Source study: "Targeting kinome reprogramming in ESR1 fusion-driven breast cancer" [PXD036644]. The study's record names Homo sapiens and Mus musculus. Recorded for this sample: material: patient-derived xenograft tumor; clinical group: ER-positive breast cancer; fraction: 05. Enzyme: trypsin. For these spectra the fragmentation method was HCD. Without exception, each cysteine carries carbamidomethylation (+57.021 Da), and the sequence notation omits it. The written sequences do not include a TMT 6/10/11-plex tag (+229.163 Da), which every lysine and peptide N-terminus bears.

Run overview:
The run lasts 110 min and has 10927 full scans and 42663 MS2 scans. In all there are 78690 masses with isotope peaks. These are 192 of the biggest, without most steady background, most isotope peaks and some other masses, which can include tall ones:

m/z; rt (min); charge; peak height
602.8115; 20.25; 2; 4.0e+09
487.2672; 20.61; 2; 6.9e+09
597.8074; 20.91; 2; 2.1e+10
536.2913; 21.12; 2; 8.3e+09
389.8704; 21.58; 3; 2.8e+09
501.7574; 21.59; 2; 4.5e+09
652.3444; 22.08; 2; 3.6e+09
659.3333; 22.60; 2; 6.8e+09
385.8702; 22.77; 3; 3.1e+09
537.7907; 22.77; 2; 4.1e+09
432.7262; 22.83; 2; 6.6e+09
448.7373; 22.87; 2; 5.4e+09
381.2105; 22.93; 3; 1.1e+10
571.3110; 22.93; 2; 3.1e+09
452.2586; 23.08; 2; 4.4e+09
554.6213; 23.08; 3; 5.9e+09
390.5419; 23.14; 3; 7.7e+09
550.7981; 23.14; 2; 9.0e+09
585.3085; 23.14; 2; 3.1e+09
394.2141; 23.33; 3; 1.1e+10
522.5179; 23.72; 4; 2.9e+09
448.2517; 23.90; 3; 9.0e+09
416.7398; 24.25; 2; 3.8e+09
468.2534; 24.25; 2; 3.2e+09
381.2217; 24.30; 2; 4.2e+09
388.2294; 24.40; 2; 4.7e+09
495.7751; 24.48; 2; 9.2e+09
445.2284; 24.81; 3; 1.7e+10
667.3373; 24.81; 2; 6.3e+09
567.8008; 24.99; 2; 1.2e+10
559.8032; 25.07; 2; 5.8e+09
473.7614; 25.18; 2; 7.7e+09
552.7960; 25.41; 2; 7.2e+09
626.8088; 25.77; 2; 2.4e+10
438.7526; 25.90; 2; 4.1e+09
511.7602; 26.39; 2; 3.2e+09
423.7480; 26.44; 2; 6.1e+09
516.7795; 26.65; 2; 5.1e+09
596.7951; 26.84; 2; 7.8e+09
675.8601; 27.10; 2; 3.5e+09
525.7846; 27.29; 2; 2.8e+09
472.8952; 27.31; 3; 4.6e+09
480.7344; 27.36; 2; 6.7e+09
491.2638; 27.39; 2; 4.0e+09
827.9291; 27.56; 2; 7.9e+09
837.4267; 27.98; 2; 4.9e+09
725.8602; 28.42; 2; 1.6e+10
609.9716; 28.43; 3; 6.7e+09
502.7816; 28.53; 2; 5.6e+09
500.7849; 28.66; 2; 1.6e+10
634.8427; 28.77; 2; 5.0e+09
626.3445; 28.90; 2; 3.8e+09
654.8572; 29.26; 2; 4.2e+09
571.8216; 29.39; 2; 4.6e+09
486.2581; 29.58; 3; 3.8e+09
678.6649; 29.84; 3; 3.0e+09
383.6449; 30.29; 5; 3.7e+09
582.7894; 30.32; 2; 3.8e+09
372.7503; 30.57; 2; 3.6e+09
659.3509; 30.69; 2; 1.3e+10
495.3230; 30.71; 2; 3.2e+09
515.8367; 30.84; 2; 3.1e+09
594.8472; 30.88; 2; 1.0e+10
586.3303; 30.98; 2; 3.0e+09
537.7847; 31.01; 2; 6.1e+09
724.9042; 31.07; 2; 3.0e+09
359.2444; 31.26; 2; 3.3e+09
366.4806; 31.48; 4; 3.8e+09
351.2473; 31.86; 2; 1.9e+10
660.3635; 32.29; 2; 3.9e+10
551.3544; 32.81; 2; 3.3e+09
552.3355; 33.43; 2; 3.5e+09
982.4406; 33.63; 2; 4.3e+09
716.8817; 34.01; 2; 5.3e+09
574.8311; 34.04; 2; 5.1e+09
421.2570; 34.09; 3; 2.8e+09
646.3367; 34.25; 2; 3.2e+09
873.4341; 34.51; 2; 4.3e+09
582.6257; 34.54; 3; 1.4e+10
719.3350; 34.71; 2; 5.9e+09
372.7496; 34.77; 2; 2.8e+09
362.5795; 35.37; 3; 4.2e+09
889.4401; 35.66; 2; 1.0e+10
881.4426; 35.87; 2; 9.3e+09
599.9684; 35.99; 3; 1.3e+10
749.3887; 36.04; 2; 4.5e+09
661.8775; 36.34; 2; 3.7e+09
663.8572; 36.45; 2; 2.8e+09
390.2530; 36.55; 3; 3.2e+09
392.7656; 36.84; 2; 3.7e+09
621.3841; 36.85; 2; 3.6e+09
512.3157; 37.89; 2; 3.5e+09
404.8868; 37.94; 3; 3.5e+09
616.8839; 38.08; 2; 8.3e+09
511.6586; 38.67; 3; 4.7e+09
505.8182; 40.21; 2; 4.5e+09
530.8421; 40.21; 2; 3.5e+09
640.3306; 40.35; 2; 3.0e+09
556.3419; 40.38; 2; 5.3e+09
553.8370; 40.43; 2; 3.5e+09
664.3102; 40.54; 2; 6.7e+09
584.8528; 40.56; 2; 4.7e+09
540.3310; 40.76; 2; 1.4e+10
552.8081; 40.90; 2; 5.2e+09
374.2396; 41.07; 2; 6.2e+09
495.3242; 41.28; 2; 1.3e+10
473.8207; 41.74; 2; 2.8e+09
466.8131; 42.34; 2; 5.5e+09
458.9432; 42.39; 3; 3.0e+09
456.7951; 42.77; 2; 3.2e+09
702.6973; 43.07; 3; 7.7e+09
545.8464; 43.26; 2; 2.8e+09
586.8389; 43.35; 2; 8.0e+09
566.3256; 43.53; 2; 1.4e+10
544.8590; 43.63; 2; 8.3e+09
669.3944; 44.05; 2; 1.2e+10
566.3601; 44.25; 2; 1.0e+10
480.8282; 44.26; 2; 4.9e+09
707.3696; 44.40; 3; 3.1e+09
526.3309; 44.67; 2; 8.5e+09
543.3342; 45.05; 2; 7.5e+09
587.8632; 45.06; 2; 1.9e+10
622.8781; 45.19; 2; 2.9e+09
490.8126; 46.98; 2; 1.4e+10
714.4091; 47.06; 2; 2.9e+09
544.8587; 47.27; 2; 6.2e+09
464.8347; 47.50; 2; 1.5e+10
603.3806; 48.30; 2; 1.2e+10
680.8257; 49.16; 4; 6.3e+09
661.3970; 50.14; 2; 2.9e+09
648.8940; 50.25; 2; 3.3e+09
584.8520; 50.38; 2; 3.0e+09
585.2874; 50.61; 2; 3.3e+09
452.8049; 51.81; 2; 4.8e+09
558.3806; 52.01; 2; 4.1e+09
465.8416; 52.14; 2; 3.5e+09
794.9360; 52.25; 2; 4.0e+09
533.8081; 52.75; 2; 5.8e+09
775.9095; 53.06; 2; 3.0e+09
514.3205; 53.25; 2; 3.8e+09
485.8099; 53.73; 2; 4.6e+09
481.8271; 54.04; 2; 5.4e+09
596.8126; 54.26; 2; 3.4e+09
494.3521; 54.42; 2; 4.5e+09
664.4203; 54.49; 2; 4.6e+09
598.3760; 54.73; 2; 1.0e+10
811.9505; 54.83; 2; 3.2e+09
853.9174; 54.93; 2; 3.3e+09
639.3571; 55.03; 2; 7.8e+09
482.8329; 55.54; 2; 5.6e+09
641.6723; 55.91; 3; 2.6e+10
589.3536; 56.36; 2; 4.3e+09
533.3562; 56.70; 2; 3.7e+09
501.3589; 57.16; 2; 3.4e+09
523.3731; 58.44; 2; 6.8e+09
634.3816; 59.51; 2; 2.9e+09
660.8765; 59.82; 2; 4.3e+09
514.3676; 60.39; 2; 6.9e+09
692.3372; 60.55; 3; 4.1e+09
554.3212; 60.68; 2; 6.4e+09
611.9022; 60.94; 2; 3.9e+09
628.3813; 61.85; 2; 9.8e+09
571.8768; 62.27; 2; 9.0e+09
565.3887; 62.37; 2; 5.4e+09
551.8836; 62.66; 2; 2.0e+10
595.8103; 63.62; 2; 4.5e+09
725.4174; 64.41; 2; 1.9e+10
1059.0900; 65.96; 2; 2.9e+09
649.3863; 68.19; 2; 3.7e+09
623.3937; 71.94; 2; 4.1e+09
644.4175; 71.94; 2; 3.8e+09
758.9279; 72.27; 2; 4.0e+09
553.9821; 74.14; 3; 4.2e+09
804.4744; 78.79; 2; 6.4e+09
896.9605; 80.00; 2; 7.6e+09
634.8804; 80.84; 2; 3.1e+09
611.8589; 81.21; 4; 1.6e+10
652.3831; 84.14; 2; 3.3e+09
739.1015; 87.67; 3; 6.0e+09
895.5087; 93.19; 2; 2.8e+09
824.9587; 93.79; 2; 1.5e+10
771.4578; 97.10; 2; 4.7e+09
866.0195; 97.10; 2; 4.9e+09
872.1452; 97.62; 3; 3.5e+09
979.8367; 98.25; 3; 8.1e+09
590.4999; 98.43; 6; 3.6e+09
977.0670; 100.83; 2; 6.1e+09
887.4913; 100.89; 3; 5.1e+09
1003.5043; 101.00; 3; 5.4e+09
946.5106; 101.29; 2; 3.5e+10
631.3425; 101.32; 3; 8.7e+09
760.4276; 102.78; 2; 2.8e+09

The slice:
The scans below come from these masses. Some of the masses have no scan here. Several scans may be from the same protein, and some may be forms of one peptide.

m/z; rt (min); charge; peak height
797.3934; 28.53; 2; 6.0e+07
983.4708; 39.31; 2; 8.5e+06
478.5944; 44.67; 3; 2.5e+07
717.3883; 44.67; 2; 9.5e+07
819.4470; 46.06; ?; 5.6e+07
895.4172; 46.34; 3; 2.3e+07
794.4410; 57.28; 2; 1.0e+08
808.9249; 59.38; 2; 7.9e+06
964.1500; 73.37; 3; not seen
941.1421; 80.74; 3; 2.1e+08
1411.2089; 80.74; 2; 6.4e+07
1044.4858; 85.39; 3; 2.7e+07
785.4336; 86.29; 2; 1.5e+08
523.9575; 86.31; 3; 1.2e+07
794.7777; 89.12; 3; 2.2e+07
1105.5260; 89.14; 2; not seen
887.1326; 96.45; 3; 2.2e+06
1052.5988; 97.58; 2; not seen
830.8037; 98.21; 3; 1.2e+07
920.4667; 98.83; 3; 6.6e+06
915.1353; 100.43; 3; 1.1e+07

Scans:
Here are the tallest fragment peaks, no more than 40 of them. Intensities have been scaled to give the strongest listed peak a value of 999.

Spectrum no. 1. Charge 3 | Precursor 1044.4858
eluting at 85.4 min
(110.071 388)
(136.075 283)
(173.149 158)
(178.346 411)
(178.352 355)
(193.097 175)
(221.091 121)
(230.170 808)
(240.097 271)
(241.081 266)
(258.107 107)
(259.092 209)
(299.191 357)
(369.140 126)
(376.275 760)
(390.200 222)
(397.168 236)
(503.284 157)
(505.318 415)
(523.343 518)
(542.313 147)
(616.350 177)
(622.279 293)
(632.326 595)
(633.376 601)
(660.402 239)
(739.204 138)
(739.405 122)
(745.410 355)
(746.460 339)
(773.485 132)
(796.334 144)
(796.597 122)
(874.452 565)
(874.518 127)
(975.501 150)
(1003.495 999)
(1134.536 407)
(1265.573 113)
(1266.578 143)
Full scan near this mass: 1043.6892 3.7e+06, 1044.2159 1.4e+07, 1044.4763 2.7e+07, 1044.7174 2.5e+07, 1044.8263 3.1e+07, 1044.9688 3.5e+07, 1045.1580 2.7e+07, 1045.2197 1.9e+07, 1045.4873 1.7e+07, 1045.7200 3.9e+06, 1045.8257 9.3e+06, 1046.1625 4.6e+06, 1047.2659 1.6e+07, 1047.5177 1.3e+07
Likeliest peptide: CLELEEMMEEQGYEEQQIQEK
Assignment confidence: 0.99
Alternatives: none
From: Serine/arginine repetitive matrix protein 2 (SRRM2, Q9UQ35)
Peaks accounted for: 376.275 y1, 505.318 y2, 633.376 y3, 746.460 y4, 874.518 y5, 390.200 b1, 503.284 b2, 632.326 b3, 745.410 b4, 874.452 b5, 1003.495 b6, 1134.536 b7, 1265.573 b8, 616.350 y3-NH3, 975.501 a6, 193.097 internal-GY-CO, 221.091 internal-GY, 240.097 internal-EQ-H2O, 241.081 internal-EE-H2O, 258.107 internal-EQ, 259.092 internal-EE, 136.075 imm(Y), 230.170 whole tag, 1266.578 b8 13C

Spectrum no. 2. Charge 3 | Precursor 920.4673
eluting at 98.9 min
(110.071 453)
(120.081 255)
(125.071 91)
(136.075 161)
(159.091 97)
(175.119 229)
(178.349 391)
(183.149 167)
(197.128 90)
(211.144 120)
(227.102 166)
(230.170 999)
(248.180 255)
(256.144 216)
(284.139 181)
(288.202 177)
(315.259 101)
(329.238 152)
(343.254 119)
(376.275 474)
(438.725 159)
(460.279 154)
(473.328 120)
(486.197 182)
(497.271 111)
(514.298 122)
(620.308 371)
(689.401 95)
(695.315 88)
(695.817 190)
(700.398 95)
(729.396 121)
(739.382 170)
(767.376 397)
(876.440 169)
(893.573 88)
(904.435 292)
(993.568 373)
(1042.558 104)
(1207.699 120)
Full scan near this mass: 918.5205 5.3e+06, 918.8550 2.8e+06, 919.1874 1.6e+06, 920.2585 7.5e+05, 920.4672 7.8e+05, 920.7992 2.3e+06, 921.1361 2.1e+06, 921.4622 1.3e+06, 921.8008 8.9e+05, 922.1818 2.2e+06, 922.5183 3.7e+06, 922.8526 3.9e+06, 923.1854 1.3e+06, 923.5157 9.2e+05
Likeliest peptide: VMCFHPWSDVTLPLM[+15.9949]SVPEIR
Assignment confidence: 0.99
Alternatives: none
From: Galactose-1-phosphate uridylyltransferase (GALT, P07902)
Peaks accounted for: 175.119 y1, 288.202 y2, 514.298 y4, 700.398 y6, 329.238 b1, 460.279 b2, 620.308 b3, 767.376 b4, 904.435 b5, 695.315 b9^2+, 497.271 y4-NH3, 993.568 y9-CH4SO, 1207.699 y11-CH4SO, 739.382 a4, 876.440 a5, 486.197 internal-PWSD, 110.071 imm(H), 120.081 imm(F), 159.091 imm(W), 230.170 whole tag

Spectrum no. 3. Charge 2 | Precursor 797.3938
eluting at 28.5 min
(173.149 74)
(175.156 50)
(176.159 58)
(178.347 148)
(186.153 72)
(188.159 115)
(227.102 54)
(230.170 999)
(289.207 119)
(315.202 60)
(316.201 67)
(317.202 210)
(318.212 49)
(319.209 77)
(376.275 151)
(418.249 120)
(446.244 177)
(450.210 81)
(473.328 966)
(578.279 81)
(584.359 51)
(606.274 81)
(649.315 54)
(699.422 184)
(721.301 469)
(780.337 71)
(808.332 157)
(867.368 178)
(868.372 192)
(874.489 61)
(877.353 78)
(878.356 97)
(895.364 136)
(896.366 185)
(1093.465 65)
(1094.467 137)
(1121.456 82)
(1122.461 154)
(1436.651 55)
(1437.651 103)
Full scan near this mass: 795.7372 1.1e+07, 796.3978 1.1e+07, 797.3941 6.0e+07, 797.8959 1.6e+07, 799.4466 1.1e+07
Likeliest peptide: SECDSSPEPK
Assignment confidence: 0.99
Alternatives: none
From: Serine/arginine repetitive matrix protein 2 (SRRM2, Q9UQ35)
Peaks accounted for: 376.275 y1, 473.328 y2, 699.422 y4, 317.202 b1, 446.244 b2, 606.274 b3, 721.301 b4, 808.332 b5, 895.364 b6, 1121.456 b8, 584.359 y3-H2O, 877.353 b6-H2O, 289.207 a1, 418.249 a2, 578.279 a3, 780.337 a5, 867.368 a6, 1093.465 a8, 227.102 internal-PE, 230.170 whole tag, 868.372 a6 13C

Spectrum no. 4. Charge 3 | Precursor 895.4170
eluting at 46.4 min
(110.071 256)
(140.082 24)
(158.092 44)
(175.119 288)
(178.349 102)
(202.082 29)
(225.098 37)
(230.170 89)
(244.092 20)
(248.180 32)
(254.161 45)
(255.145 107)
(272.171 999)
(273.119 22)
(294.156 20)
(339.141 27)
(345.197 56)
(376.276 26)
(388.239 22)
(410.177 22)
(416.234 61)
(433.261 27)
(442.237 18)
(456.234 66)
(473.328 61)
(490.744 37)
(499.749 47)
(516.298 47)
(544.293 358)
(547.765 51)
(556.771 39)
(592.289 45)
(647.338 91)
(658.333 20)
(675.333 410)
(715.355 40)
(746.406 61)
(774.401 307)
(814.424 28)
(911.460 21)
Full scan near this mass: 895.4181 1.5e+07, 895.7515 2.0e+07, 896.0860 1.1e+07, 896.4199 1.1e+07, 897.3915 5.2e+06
Likeliest peptide: DAQMVHSNALNEDTQDELGDPR
Assignment confidence: 0.99
Alternatives: none
From: Alpha-2-macroglobulin receptor-associated protein (Lrpap1, P55302, Mus musculus)
Peaks accounted for: 175.119 y1, 272.171 y2, 345.197 b1, 416.234 b2, 544.293 b3, 675.333 b4, 774.401 b5, 911.460 b6, 456.234 b6^2+, 499.749 b7^2+, 556.771 b8^2+, 592.289 b9^2+, 158.092 y1-NH3, 254.161 y2-H2O, 255.145 y2-NH3, 490.744 b7-H2O^2+, 547.765 b8-H2O^2+, 388.239 a2, 516.298 a3, 647.338 a4, 746.406 a5, 202.082 internal-SN, 225.098 internal-HS, 244.092 internal-NE, 273.119 internal-SNA, 339.141 internal-HSN, 410.177 internal-HSNA, 110.071 imm(H), 230.170 whole tag

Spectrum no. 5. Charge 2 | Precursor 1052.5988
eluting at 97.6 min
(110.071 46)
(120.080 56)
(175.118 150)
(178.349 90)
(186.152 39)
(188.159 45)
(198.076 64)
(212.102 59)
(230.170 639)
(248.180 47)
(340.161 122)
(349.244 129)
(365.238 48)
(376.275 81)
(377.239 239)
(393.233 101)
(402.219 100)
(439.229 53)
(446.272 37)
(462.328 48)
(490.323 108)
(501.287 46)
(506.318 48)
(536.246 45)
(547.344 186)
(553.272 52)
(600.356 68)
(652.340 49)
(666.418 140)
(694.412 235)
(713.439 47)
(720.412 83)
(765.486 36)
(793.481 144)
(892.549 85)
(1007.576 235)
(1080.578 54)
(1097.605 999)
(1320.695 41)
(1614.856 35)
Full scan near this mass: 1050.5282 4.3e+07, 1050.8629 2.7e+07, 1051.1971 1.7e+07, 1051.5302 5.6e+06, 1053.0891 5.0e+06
Likeliest peptide: FLGFVVDPNQVNVAVTR
Assignment confidence: 0.90
Alternatives: none
From: 3'-5' exoribonuclease HELZ2 (HELZ2, Q9BYK8)
Peaks accounted for: 175.118 y1, 446.272 y4, 1097.605 y10, 1614.856 y15, 377.239 b1, 490.323 b2, 547.344 b3, 694.412 b4, 793.481 b5, 892.549 b6, 1007.576 b7, 1080.578 y10-NH3, 349.244 a1, 462.328 a2, 666.418 a4, 765.486 a5, 212.102 internal-PN, 340.161 internal-PNQ, 439.229 internal-PNQV, 553.272 internal-PNQVN, 652.340 internal-PNQVNV, 120.080 imm(F), 230.170 whole tag

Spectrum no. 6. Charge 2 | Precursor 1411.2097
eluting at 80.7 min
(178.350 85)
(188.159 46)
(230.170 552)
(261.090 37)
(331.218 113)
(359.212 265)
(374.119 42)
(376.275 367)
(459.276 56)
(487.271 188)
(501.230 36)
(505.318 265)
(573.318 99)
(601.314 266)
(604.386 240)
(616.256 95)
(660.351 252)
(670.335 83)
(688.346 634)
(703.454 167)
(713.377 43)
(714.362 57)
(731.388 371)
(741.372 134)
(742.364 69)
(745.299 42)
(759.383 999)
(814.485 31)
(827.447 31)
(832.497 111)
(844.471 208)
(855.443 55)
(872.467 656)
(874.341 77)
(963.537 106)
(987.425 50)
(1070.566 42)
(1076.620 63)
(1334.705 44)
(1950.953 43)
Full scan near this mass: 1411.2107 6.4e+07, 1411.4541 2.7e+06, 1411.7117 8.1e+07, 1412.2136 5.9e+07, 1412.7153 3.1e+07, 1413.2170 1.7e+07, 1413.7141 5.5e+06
Likeliest peptide: EQNSALPTSSQDEELMEVVEK
Assignment confidence: 0.99
Alternatives: none
From: Serine/arginine repetitive matrix protein 2 (SRRM2, Q9UQ35)
Peaks accounted for: 376.275 y1, 505.318 y2, 604.386 y3, 703.454 y4, 832.497 y5, 963.537 y6, 1076.620 y7, 1334.705 y9, 359.212 b1, 487.271 b2, 601.314 b3, 688.346 b4, 759.383 b5, 872.467 b6, 1070.566 b8, 814.485 y5-H2O, 670.335 b4-H2O, 741.372 b5-H2O, 855.443 b6-NH3, 331.218 a1, 459.276 a2, 573.318 a3, 660.351 a4, 731.388 a5, 844.471 a6, 261.090 internal-ME, 374.119 internal-DEE, 501.230 internal-PTSSQ, 616.256 internal-PTSSQD, 230.170 whole tag

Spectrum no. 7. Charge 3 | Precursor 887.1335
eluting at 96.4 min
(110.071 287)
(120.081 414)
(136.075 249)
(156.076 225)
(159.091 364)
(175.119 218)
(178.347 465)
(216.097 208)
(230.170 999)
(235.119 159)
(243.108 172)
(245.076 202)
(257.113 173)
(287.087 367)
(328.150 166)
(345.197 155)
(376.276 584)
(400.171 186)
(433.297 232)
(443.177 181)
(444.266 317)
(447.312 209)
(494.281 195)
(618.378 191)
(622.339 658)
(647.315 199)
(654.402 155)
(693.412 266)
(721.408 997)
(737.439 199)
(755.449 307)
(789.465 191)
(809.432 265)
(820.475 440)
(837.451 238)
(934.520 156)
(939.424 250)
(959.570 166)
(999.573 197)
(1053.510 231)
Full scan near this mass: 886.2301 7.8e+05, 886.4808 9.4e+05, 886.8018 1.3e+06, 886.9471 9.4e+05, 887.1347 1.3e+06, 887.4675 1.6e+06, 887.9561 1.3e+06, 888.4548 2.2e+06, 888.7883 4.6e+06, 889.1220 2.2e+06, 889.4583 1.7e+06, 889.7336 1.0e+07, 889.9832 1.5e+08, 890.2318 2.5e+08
Likeliest peptide: DVPITMIYGSDTWIDTSTGK at M+1
Assignment confidence: 0.90
Alternatives: none
From: (Lyso)-N-acylphosphatidylethanolamine lipase (ABHD4, Q8TB40)
Peaks accounted for: 376.276 y1, 433.297 y2, 837.451 y6, 345.197 b1, 444.266 b2, 654.402 b4, 755.449 b5, 999.573 b7, 737.439 b5-H2O, 136.075 imm(Y), 159.091 imm(W), 230.170 whole tag

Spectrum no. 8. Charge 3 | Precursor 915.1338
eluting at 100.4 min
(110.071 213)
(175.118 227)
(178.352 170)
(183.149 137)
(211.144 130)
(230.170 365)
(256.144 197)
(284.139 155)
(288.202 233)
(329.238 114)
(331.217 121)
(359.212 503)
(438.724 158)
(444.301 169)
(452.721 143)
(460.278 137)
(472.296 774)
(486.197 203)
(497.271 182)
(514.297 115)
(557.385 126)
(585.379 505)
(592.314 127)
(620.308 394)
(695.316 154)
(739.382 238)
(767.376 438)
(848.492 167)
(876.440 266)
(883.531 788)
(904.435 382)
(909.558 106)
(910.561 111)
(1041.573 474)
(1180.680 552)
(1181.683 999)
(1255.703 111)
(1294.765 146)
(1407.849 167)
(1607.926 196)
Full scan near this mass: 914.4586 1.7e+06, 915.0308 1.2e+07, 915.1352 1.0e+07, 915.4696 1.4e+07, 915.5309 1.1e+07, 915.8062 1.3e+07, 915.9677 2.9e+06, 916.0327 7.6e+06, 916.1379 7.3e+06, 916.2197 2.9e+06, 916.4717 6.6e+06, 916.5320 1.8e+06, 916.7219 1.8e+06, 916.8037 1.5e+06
Compared with scan 2, this peptide measures about 16.00 Da lighter. The peaks in common include scan 2's b2, b3, b4, b5, b9^2+, y1, y2 and y4.
Likeliest peptide: VMCFHPWSDVTLPLMSVPEIR
Assignment confidence: 0.99
Alternatives: none
From: Galactose-1-phosphate uridylyltransferase (GALT, P07902)
Peaks accounted for: 175.118 y1, 288.202 y2, 514.297 y4, 1041.573 y9, 1255.703 y11, 329.238 b1, 460.278 b2, 620.308 b3, 767.376 b4, 904.435 b5, 452.721 b5^2+, 695.316 b9^2+, 497.271 y4-NH3, 592.314 a3, 739.382 a4, 876.440 a5, 486.197 internal-PWSD, 110.071 imm(H), 230.170 whole tag

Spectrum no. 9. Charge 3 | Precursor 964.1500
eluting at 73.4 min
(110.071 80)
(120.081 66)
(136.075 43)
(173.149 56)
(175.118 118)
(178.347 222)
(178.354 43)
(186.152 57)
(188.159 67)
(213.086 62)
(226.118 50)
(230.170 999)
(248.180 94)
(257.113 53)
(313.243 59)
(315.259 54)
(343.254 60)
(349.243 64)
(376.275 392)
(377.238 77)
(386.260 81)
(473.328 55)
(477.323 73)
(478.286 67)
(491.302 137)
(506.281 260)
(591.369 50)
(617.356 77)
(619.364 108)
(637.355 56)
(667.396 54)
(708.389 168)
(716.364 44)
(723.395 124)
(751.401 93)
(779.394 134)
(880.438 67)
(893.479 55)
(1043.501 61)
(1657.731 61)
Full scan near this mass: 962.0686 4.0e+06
Likeliest peptide: FELCPKPDLCEYGDACTK
Assignment confidence: 0.99
Alternatives: none
From: 3'-5' exoribonuclease HELZ2 (HELZ2, Q9BYK8)
Peaks accounted for: 376.275 y1, 477.323 y2, 637.355 y3, 708.389 y4, 880.438 y6, 1043.501 y7, 1657.731 y12, 377.238 b1, 506.281 b2, 619.364 b3, 779.394 b4, 617.356 b6^2+, 723.395 b8^2+, 349.243 a1, 478.286 a2, 591.369 a3, 751.401 a4, 213.086 internal-PD, 667.396 internal-PKPD, 120.081 imm(F), 136.075 imm(Y), 230.170 whole tag

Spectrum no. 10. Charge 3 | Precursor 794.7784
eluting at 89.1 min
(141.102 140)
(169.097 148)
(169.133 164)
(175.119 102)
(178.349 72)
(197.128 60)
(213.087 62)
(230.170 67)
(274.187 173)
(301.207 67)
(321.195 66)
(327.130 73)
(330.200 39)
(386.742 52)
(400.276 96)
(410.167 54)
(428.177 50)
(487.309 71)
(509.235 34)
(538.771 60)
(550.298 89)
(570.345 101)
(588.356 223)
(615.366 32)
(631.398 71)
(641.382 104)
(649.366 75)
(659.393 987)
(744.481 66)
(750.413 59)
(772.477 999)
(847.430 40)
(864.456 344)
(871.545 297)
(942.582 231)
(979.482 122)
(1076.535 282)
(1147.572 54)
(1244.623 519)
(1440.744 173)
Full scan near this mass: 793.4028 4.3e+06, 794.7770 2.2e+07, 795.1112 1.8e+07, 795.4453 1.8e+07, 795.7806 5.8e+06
Likeliest peptide: AVSTALVAPVPAPDNTVFEVR
Assignment confidence: 0.99
Alternatives: none
From: 3'-5' exoribonuclease HELZ2 (HELZ2, Q9BYK8)
Peaks accounted for: 175.119 y1, 274.187 y2, 550.298 y4, 649.366 y5, 750.413 y6, 864.456 y7, 979.482 y8, 1076.535 y9, 538.771 y9^2+, 1147.572 y10, 1244.623 y11, 1440.744 y13, 301.207 b1, 400.276 b2, 487.309 b3, 588.356 b4, 659.393 b5, 772.477 b6, 871.545 b7, 942.582 b8, 847.430 y7-NH3, 570.345 b4-H2O, 641.382 b5-H2O, 631.398 a5, 744.481 a6, 141.102 internal-AP-CO, 169.097 internal-AP, 169.133 internal-PV-CO, 197.128 internal-PV, 213.087 internal-PD, 327.130 internal-PDN, 428.177 internal-PDNT, 230.170 whole tag

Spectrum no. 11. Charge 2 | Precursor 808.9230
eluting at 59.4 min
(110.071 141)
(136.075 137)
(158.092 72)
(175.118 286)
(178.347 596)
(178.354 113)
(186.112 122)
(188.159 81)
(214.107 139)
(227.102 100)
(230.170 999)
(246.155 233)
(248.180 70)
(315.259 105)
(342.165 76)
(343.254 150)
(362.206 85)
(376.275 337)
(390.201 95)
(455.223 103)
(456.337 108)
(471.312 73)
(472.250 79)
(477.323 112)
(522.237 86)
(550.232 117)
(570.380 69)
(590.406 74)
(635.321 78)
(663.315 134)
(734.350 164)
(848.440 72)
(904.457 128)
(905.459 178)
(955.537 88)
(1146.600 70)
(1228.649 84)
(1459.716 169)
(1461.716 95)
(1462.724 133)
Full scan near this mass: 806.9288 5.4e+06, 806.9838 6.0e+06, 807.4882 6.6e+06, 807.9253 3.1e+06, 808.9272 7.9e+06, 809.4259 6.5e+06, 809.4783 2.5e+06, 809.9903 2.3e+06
Likeliest peptide: CCLALGLQPEAR
Assignment confidence: 0.99
Alternatives: none
From: 3'-5' exoribonuclease HELZ2 (HELZ2, Q9BYK8)
Peaks accounted for: 175.118 y1, 246.155 y2, 472.250 y4, 390.201 b1, 550.232 b2, 663.315 b3, 734.350 b4, 904.457 b6, 158.092 y1-NH3, 455.223 y4-NH3, 362.206 a1, 522.237 a2, 635.321 a3, 230.170 whole tag

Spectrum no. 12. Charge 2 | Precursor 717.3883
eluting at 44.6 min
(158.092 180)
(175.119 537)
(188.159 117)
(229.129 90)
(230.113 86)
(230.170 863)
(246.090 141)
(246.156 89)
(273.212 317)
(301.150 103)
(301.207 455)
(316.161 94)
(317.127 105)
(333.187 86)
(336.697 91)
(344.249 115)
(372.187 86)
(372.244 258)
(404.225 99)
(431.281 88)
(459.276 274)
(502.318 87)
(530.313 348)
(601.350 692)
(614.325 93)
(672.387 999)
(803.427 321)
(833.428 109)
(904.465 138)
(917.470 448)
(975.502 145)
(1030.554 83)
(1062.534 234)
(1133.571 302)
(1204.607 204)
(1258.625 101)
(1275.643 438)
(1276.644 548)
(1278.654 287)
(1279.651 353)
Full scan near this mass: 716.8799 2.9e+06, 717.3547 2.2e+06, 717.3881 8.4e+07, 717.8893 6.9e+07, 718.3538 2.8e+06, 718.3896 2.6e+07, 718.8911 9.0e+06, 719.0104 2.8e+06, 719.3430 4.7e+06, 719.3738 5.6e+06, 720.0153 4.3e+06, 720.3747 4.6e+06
Likeliest peptide: AASAAAMNLASAR
Assignment confidence: 0.99
Alternatives: none
From: Serine/arginine repetitive matrix protein 2 (SRRM2, Q9UQ35)
Peaks accounted for: 175.119 y1, 246.156 y2, 333.187 y3, 404.225 y4, 833.428 y8, 904.465 y9, 975.502 y10, 1062.534 y11, 1133.571 y12, 301.207 b1, 372.244 b2, 459.276 b3, 530.313 b4, 601.350 b5, 672.387 b6, 803.427 b7, 917.470 b8, 1030.554 b9, 158.092 y1-NH3, 229.129 y2-NH3, 316.161 y3-NH3, 614.325 y6-NH3, 273.212 a1, 344.249 a2, 431.281 a3, 502.318 a4, 230.113 internal-ASA, 246.090 internal-MN, 301.150 internal-ASAA, 317.127 internal-AMN, 230.170 whole tag

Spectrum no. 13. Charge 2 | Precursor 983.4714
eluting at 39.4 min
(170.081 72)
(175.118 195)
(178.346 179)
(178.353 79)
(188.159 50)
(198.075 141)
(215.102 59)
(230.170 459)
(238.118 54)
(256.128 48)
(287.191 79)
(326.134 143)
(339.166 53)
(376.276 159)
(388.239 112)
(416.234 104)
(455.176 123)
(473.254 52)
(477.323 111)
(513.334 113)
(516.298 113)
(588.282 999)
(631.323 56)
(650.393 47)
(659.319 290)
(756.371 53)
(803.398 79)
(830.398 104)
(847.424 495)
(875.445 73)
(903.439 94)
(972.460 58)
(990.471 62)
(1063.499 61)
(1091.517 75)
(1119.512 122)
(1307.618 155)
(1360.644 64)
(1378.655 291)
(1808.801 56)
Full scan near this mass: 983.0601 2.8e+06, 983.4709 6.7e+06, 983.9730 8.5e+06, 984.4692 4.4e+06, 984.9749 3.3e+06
Likeliest peptide: GEGDAPFSEPGTTSTQR
Assignment confidence: 0.99
Alternatives: none
From: Serine/arginine repetitive matrix protein 2 (SRRM2, Q9UQ35)
Peaks accounted for: 175.118 y1, 847.424 y8, 1063.499 y10, 1307.618 y12, 1378.655 y13, 287.191 b1, 416.234 b2, 473.254 b3, 588.282 b4, 659.319 b5, 756.371 b6, 903.439 b7, 990.471 b8, 1119.512 b9, 830.398 y8-NH3, 1360.644 y13-H2O, 972.460 b8-H2O, 388.239 a2, 631.323 a5, 875.445 a7, 1091.517 a9, 238.118 internal-PGT-H2O, 256.128 internal-PGT, 230.170 whole tag

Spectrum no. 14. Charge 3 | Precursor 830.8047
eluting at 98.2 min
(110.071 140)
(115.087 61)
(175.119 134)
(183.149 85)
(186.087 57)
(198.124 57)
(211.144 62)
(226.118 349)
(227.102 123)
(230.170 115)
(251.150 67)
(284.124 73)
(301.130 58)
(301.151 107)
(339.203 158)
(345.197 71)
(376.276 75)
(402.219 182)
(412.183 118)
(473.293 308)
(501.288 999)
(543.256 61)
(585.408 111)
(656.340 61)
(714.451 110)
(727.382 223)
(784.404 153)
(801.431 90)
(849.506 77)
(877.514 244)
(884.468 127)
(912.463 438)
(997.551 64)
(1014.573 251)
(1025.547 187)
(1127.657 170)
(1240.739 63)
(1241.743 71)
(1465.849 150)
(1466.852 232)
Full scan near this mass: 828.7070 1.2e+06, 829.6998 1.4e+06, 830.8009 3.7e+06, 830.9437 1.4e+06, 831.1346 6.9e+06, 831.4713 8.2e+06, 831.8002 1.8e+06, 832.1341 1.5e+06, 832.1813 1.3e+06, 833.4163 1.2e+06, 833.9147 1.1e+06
Likeliest peptide: DGVPEGQLPQILHYELLAIR
Assignment confidence: 0.90
Alternatives: none
From: Protein argonaute-1 (AGO1, Q9UL18)
Peaks accounted for: 175.119 y1, 585.408 y5, 714.451 y6, 877.514 y7, 1014.573 y8, 1127.657 y9, 1240.739 y10, 1465.849 y12, 345.197 b1, 402.219 b2, 501.288 b3, 727.382 b5, 784.404 b6, 912.463 b7, 1025.547 b8, 997.551 y8-NH3, 473.293 a3, 884.468 a7, 183.149 internal-LP-CO, 186.087 internal-GQ, 198.124 internal-PQ-CO, 211.144 internal-LP, 226.118 internal-PQ, 227.102 internal-PE, 251.150 internal-LH, 284.124 internal-PEG, 301.130 internal-HY, 339.203 internal-QLP, 412.183 internal-PEGQ, 543.256 internal-LHYE, 110.071 imm(H), 230.170 whole tag, 1241.743 y10 13C, 1466.852 y12 13C

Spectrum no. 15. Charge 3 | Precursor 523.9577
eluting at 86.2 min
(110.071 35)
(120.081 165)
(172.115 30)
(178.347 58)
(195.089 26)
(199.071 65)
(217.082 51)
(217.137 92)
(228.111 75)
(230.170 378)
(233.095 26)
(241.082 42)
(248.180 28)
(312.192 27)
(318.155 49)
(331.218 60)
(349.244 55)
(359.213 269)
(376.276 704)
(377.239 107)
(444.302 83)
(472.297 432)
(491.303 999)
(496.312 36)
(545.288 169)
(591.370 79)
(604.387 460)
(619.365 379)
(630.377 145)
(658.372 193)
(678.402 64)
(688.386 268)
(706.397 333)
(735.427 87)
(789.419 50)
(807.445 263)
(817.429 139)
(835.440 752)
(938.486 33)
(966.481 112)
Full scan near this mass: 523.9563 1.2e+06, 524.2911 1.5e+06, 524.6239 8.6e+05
Likeliest peptide: ELFSEMLDK
Assignment confidence: 0.99
Alternatives: none
From: Intraflagellar transport protein 27 homolog (IFT27, Q9BW83)
Peaks accounted for: 376.276 y1, 491.303 y2, 604.387 y3, 735.427 y4, 359.213 b1, 472.297 b2, 619.365 b3, 706.397 b4, 835.440 b5, 966.481 b6, 688.386 b4-H2O, 817.429 b5-H2O, 331.218 a1, 444.302 a2, 591.370 a3, 678.402 a4, 807.445 a5, 938.486 a6, 199.071 internal-SE-H2O, 217.082 internal-SE, 120.081 imm(F), 230.170 whole tag

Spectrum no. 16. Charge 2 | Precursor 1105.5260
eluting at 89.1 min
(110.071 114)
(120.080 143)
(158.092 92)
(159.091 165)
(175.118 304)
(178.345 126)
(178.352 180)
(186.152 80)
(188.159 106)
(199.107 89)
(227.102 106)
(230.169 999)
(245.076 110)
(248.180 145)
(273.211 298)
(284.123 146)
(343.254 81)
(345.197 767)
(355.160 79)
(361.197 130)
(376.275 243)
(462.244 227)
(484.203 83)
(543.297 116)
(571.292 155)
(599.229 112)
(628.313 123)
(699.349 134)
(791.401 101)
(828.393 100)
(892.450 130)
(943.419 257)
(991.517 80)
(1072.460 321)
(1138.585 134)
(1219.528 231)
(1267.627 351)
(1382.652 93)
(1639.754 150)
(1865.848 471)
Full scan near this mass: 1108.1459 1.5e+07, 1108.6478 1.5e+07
Likeliest peptide: DPEGAEDEFVTSIETWR
Assignment confidence: 0.99
Alternatives: none
From: (Lyso)-N-acylphosphatidylethanolamine lipase (ABHD4, Q8TB40)
Peaks accounted for: 175.118 y1, 361.197 y2, 462.244 y3, 791.401 y6, 892.450 y7, 991.517 y8, 1138.585 y9, 1267.627 y10, 1382.652 y11, 1639.754 y14, 1865.848 y16, 345.197 b1, 571.292 b3, 628.313 b4, 699.349 b5, 828.393 b6, 943.419 b7, 1072.460 b8, 1219.528 b9, 158.092 y1-NH3, 543.297 a3, 199.107 internal-PE-CO, 227.102 internal-PE, 245.076 internal-ED, 284.123 internal-PEG, 355.160 internal-PEGA, 484.203 internal-PEGAE, 599.229 internal-PEGAED, 120.080 imm(F), 159.091 imm(W), 230.169 whole tag

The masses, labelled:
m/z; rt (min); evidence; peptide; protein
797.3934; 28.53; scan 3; SECDSSPEPK; SRRM2
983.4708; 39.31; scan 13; GEGDAPFSEPGTTSTQR; SRRM2
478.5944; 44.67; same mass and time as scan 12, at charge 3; AASAAAMNLASAR; SRRM2
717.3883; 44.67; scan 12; AASAAAMNLASAR; SRRM2
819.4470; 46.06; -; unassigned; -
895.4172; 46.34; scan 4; DAQMVHSNALNEDTQDELGDPR; Lrpap1
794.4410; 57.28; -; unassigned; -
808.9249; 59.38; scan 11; CCLALGLQPEAR; HELZ2
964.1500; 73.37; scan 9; FELCPKPDLCEYGDACTK; HELZ2
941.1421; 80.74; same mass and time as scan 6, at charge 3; EQNSALPTSSQDEELMEVVEK; SRRM2
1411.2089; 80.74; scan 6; EQNSALPTSSQDEELMEVVEK; SRRM2
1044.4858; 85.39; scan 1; CLELEEMMEEQGYEEQQIQEK; SRRM2
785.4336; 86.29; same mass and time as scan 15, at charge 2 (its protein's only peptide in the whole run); ELFSEMLDK; IFT27 (rests on one peptide)
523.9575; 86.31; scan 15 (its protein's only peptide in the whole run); ELFSEMLDK; IFT27 (rests on one peptide)
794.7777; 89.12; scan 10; AVSTALVAPVPAPDNTVFEVR; HELZ2
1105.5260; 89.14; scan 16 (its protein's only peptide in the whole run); DPEGAEDEFVTSIETWR; ABHD4 (rests on one peptide)
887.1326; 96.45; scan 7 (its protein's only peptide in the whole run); DVPITMIYGSDTWIDTSTGK at M+1; ABHD4 (rests on one peptide)
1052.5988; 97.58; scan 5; FLGFVVDPNQVNVAVTR; HELZ2
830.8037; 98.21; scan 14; DGVPEGQLPQILHYELLAIR; AGO1
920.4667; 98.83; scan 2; VMCFHPWSDVTLPLM[+15.9949]SVPEIR; GALT
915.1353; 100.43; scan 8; VMCFHPWSDVTLPLMSVPEIR; GALT

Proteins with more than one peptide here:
- Scans 1, 3, 6, 12 and 13: 5 peptides of Serine/arginine repetitive matrix protein 2 (SRRM2, Q9UQ35). These scans cover residues 70-90, 304-320, 1224-1244, 1478-1487 and 2234-2246 of its 2752 residues.
- Scans 5, 9, 10 and 11: 4 peptides of 3'-5' exoribonuclease HELZ2 (HELZ2, Q9BYK8). These scans cover residues 335-352, 661-681, 700-711 and 2831-2847 of its 2896 residues.
- Scans 7 and 16: 2 peptides of (Lyso)-N-acylphosphatidylethanolamine lipase (ABHD4, Q8TB40). These scans cover residues 116-132 and 280-299 of its 342 residues.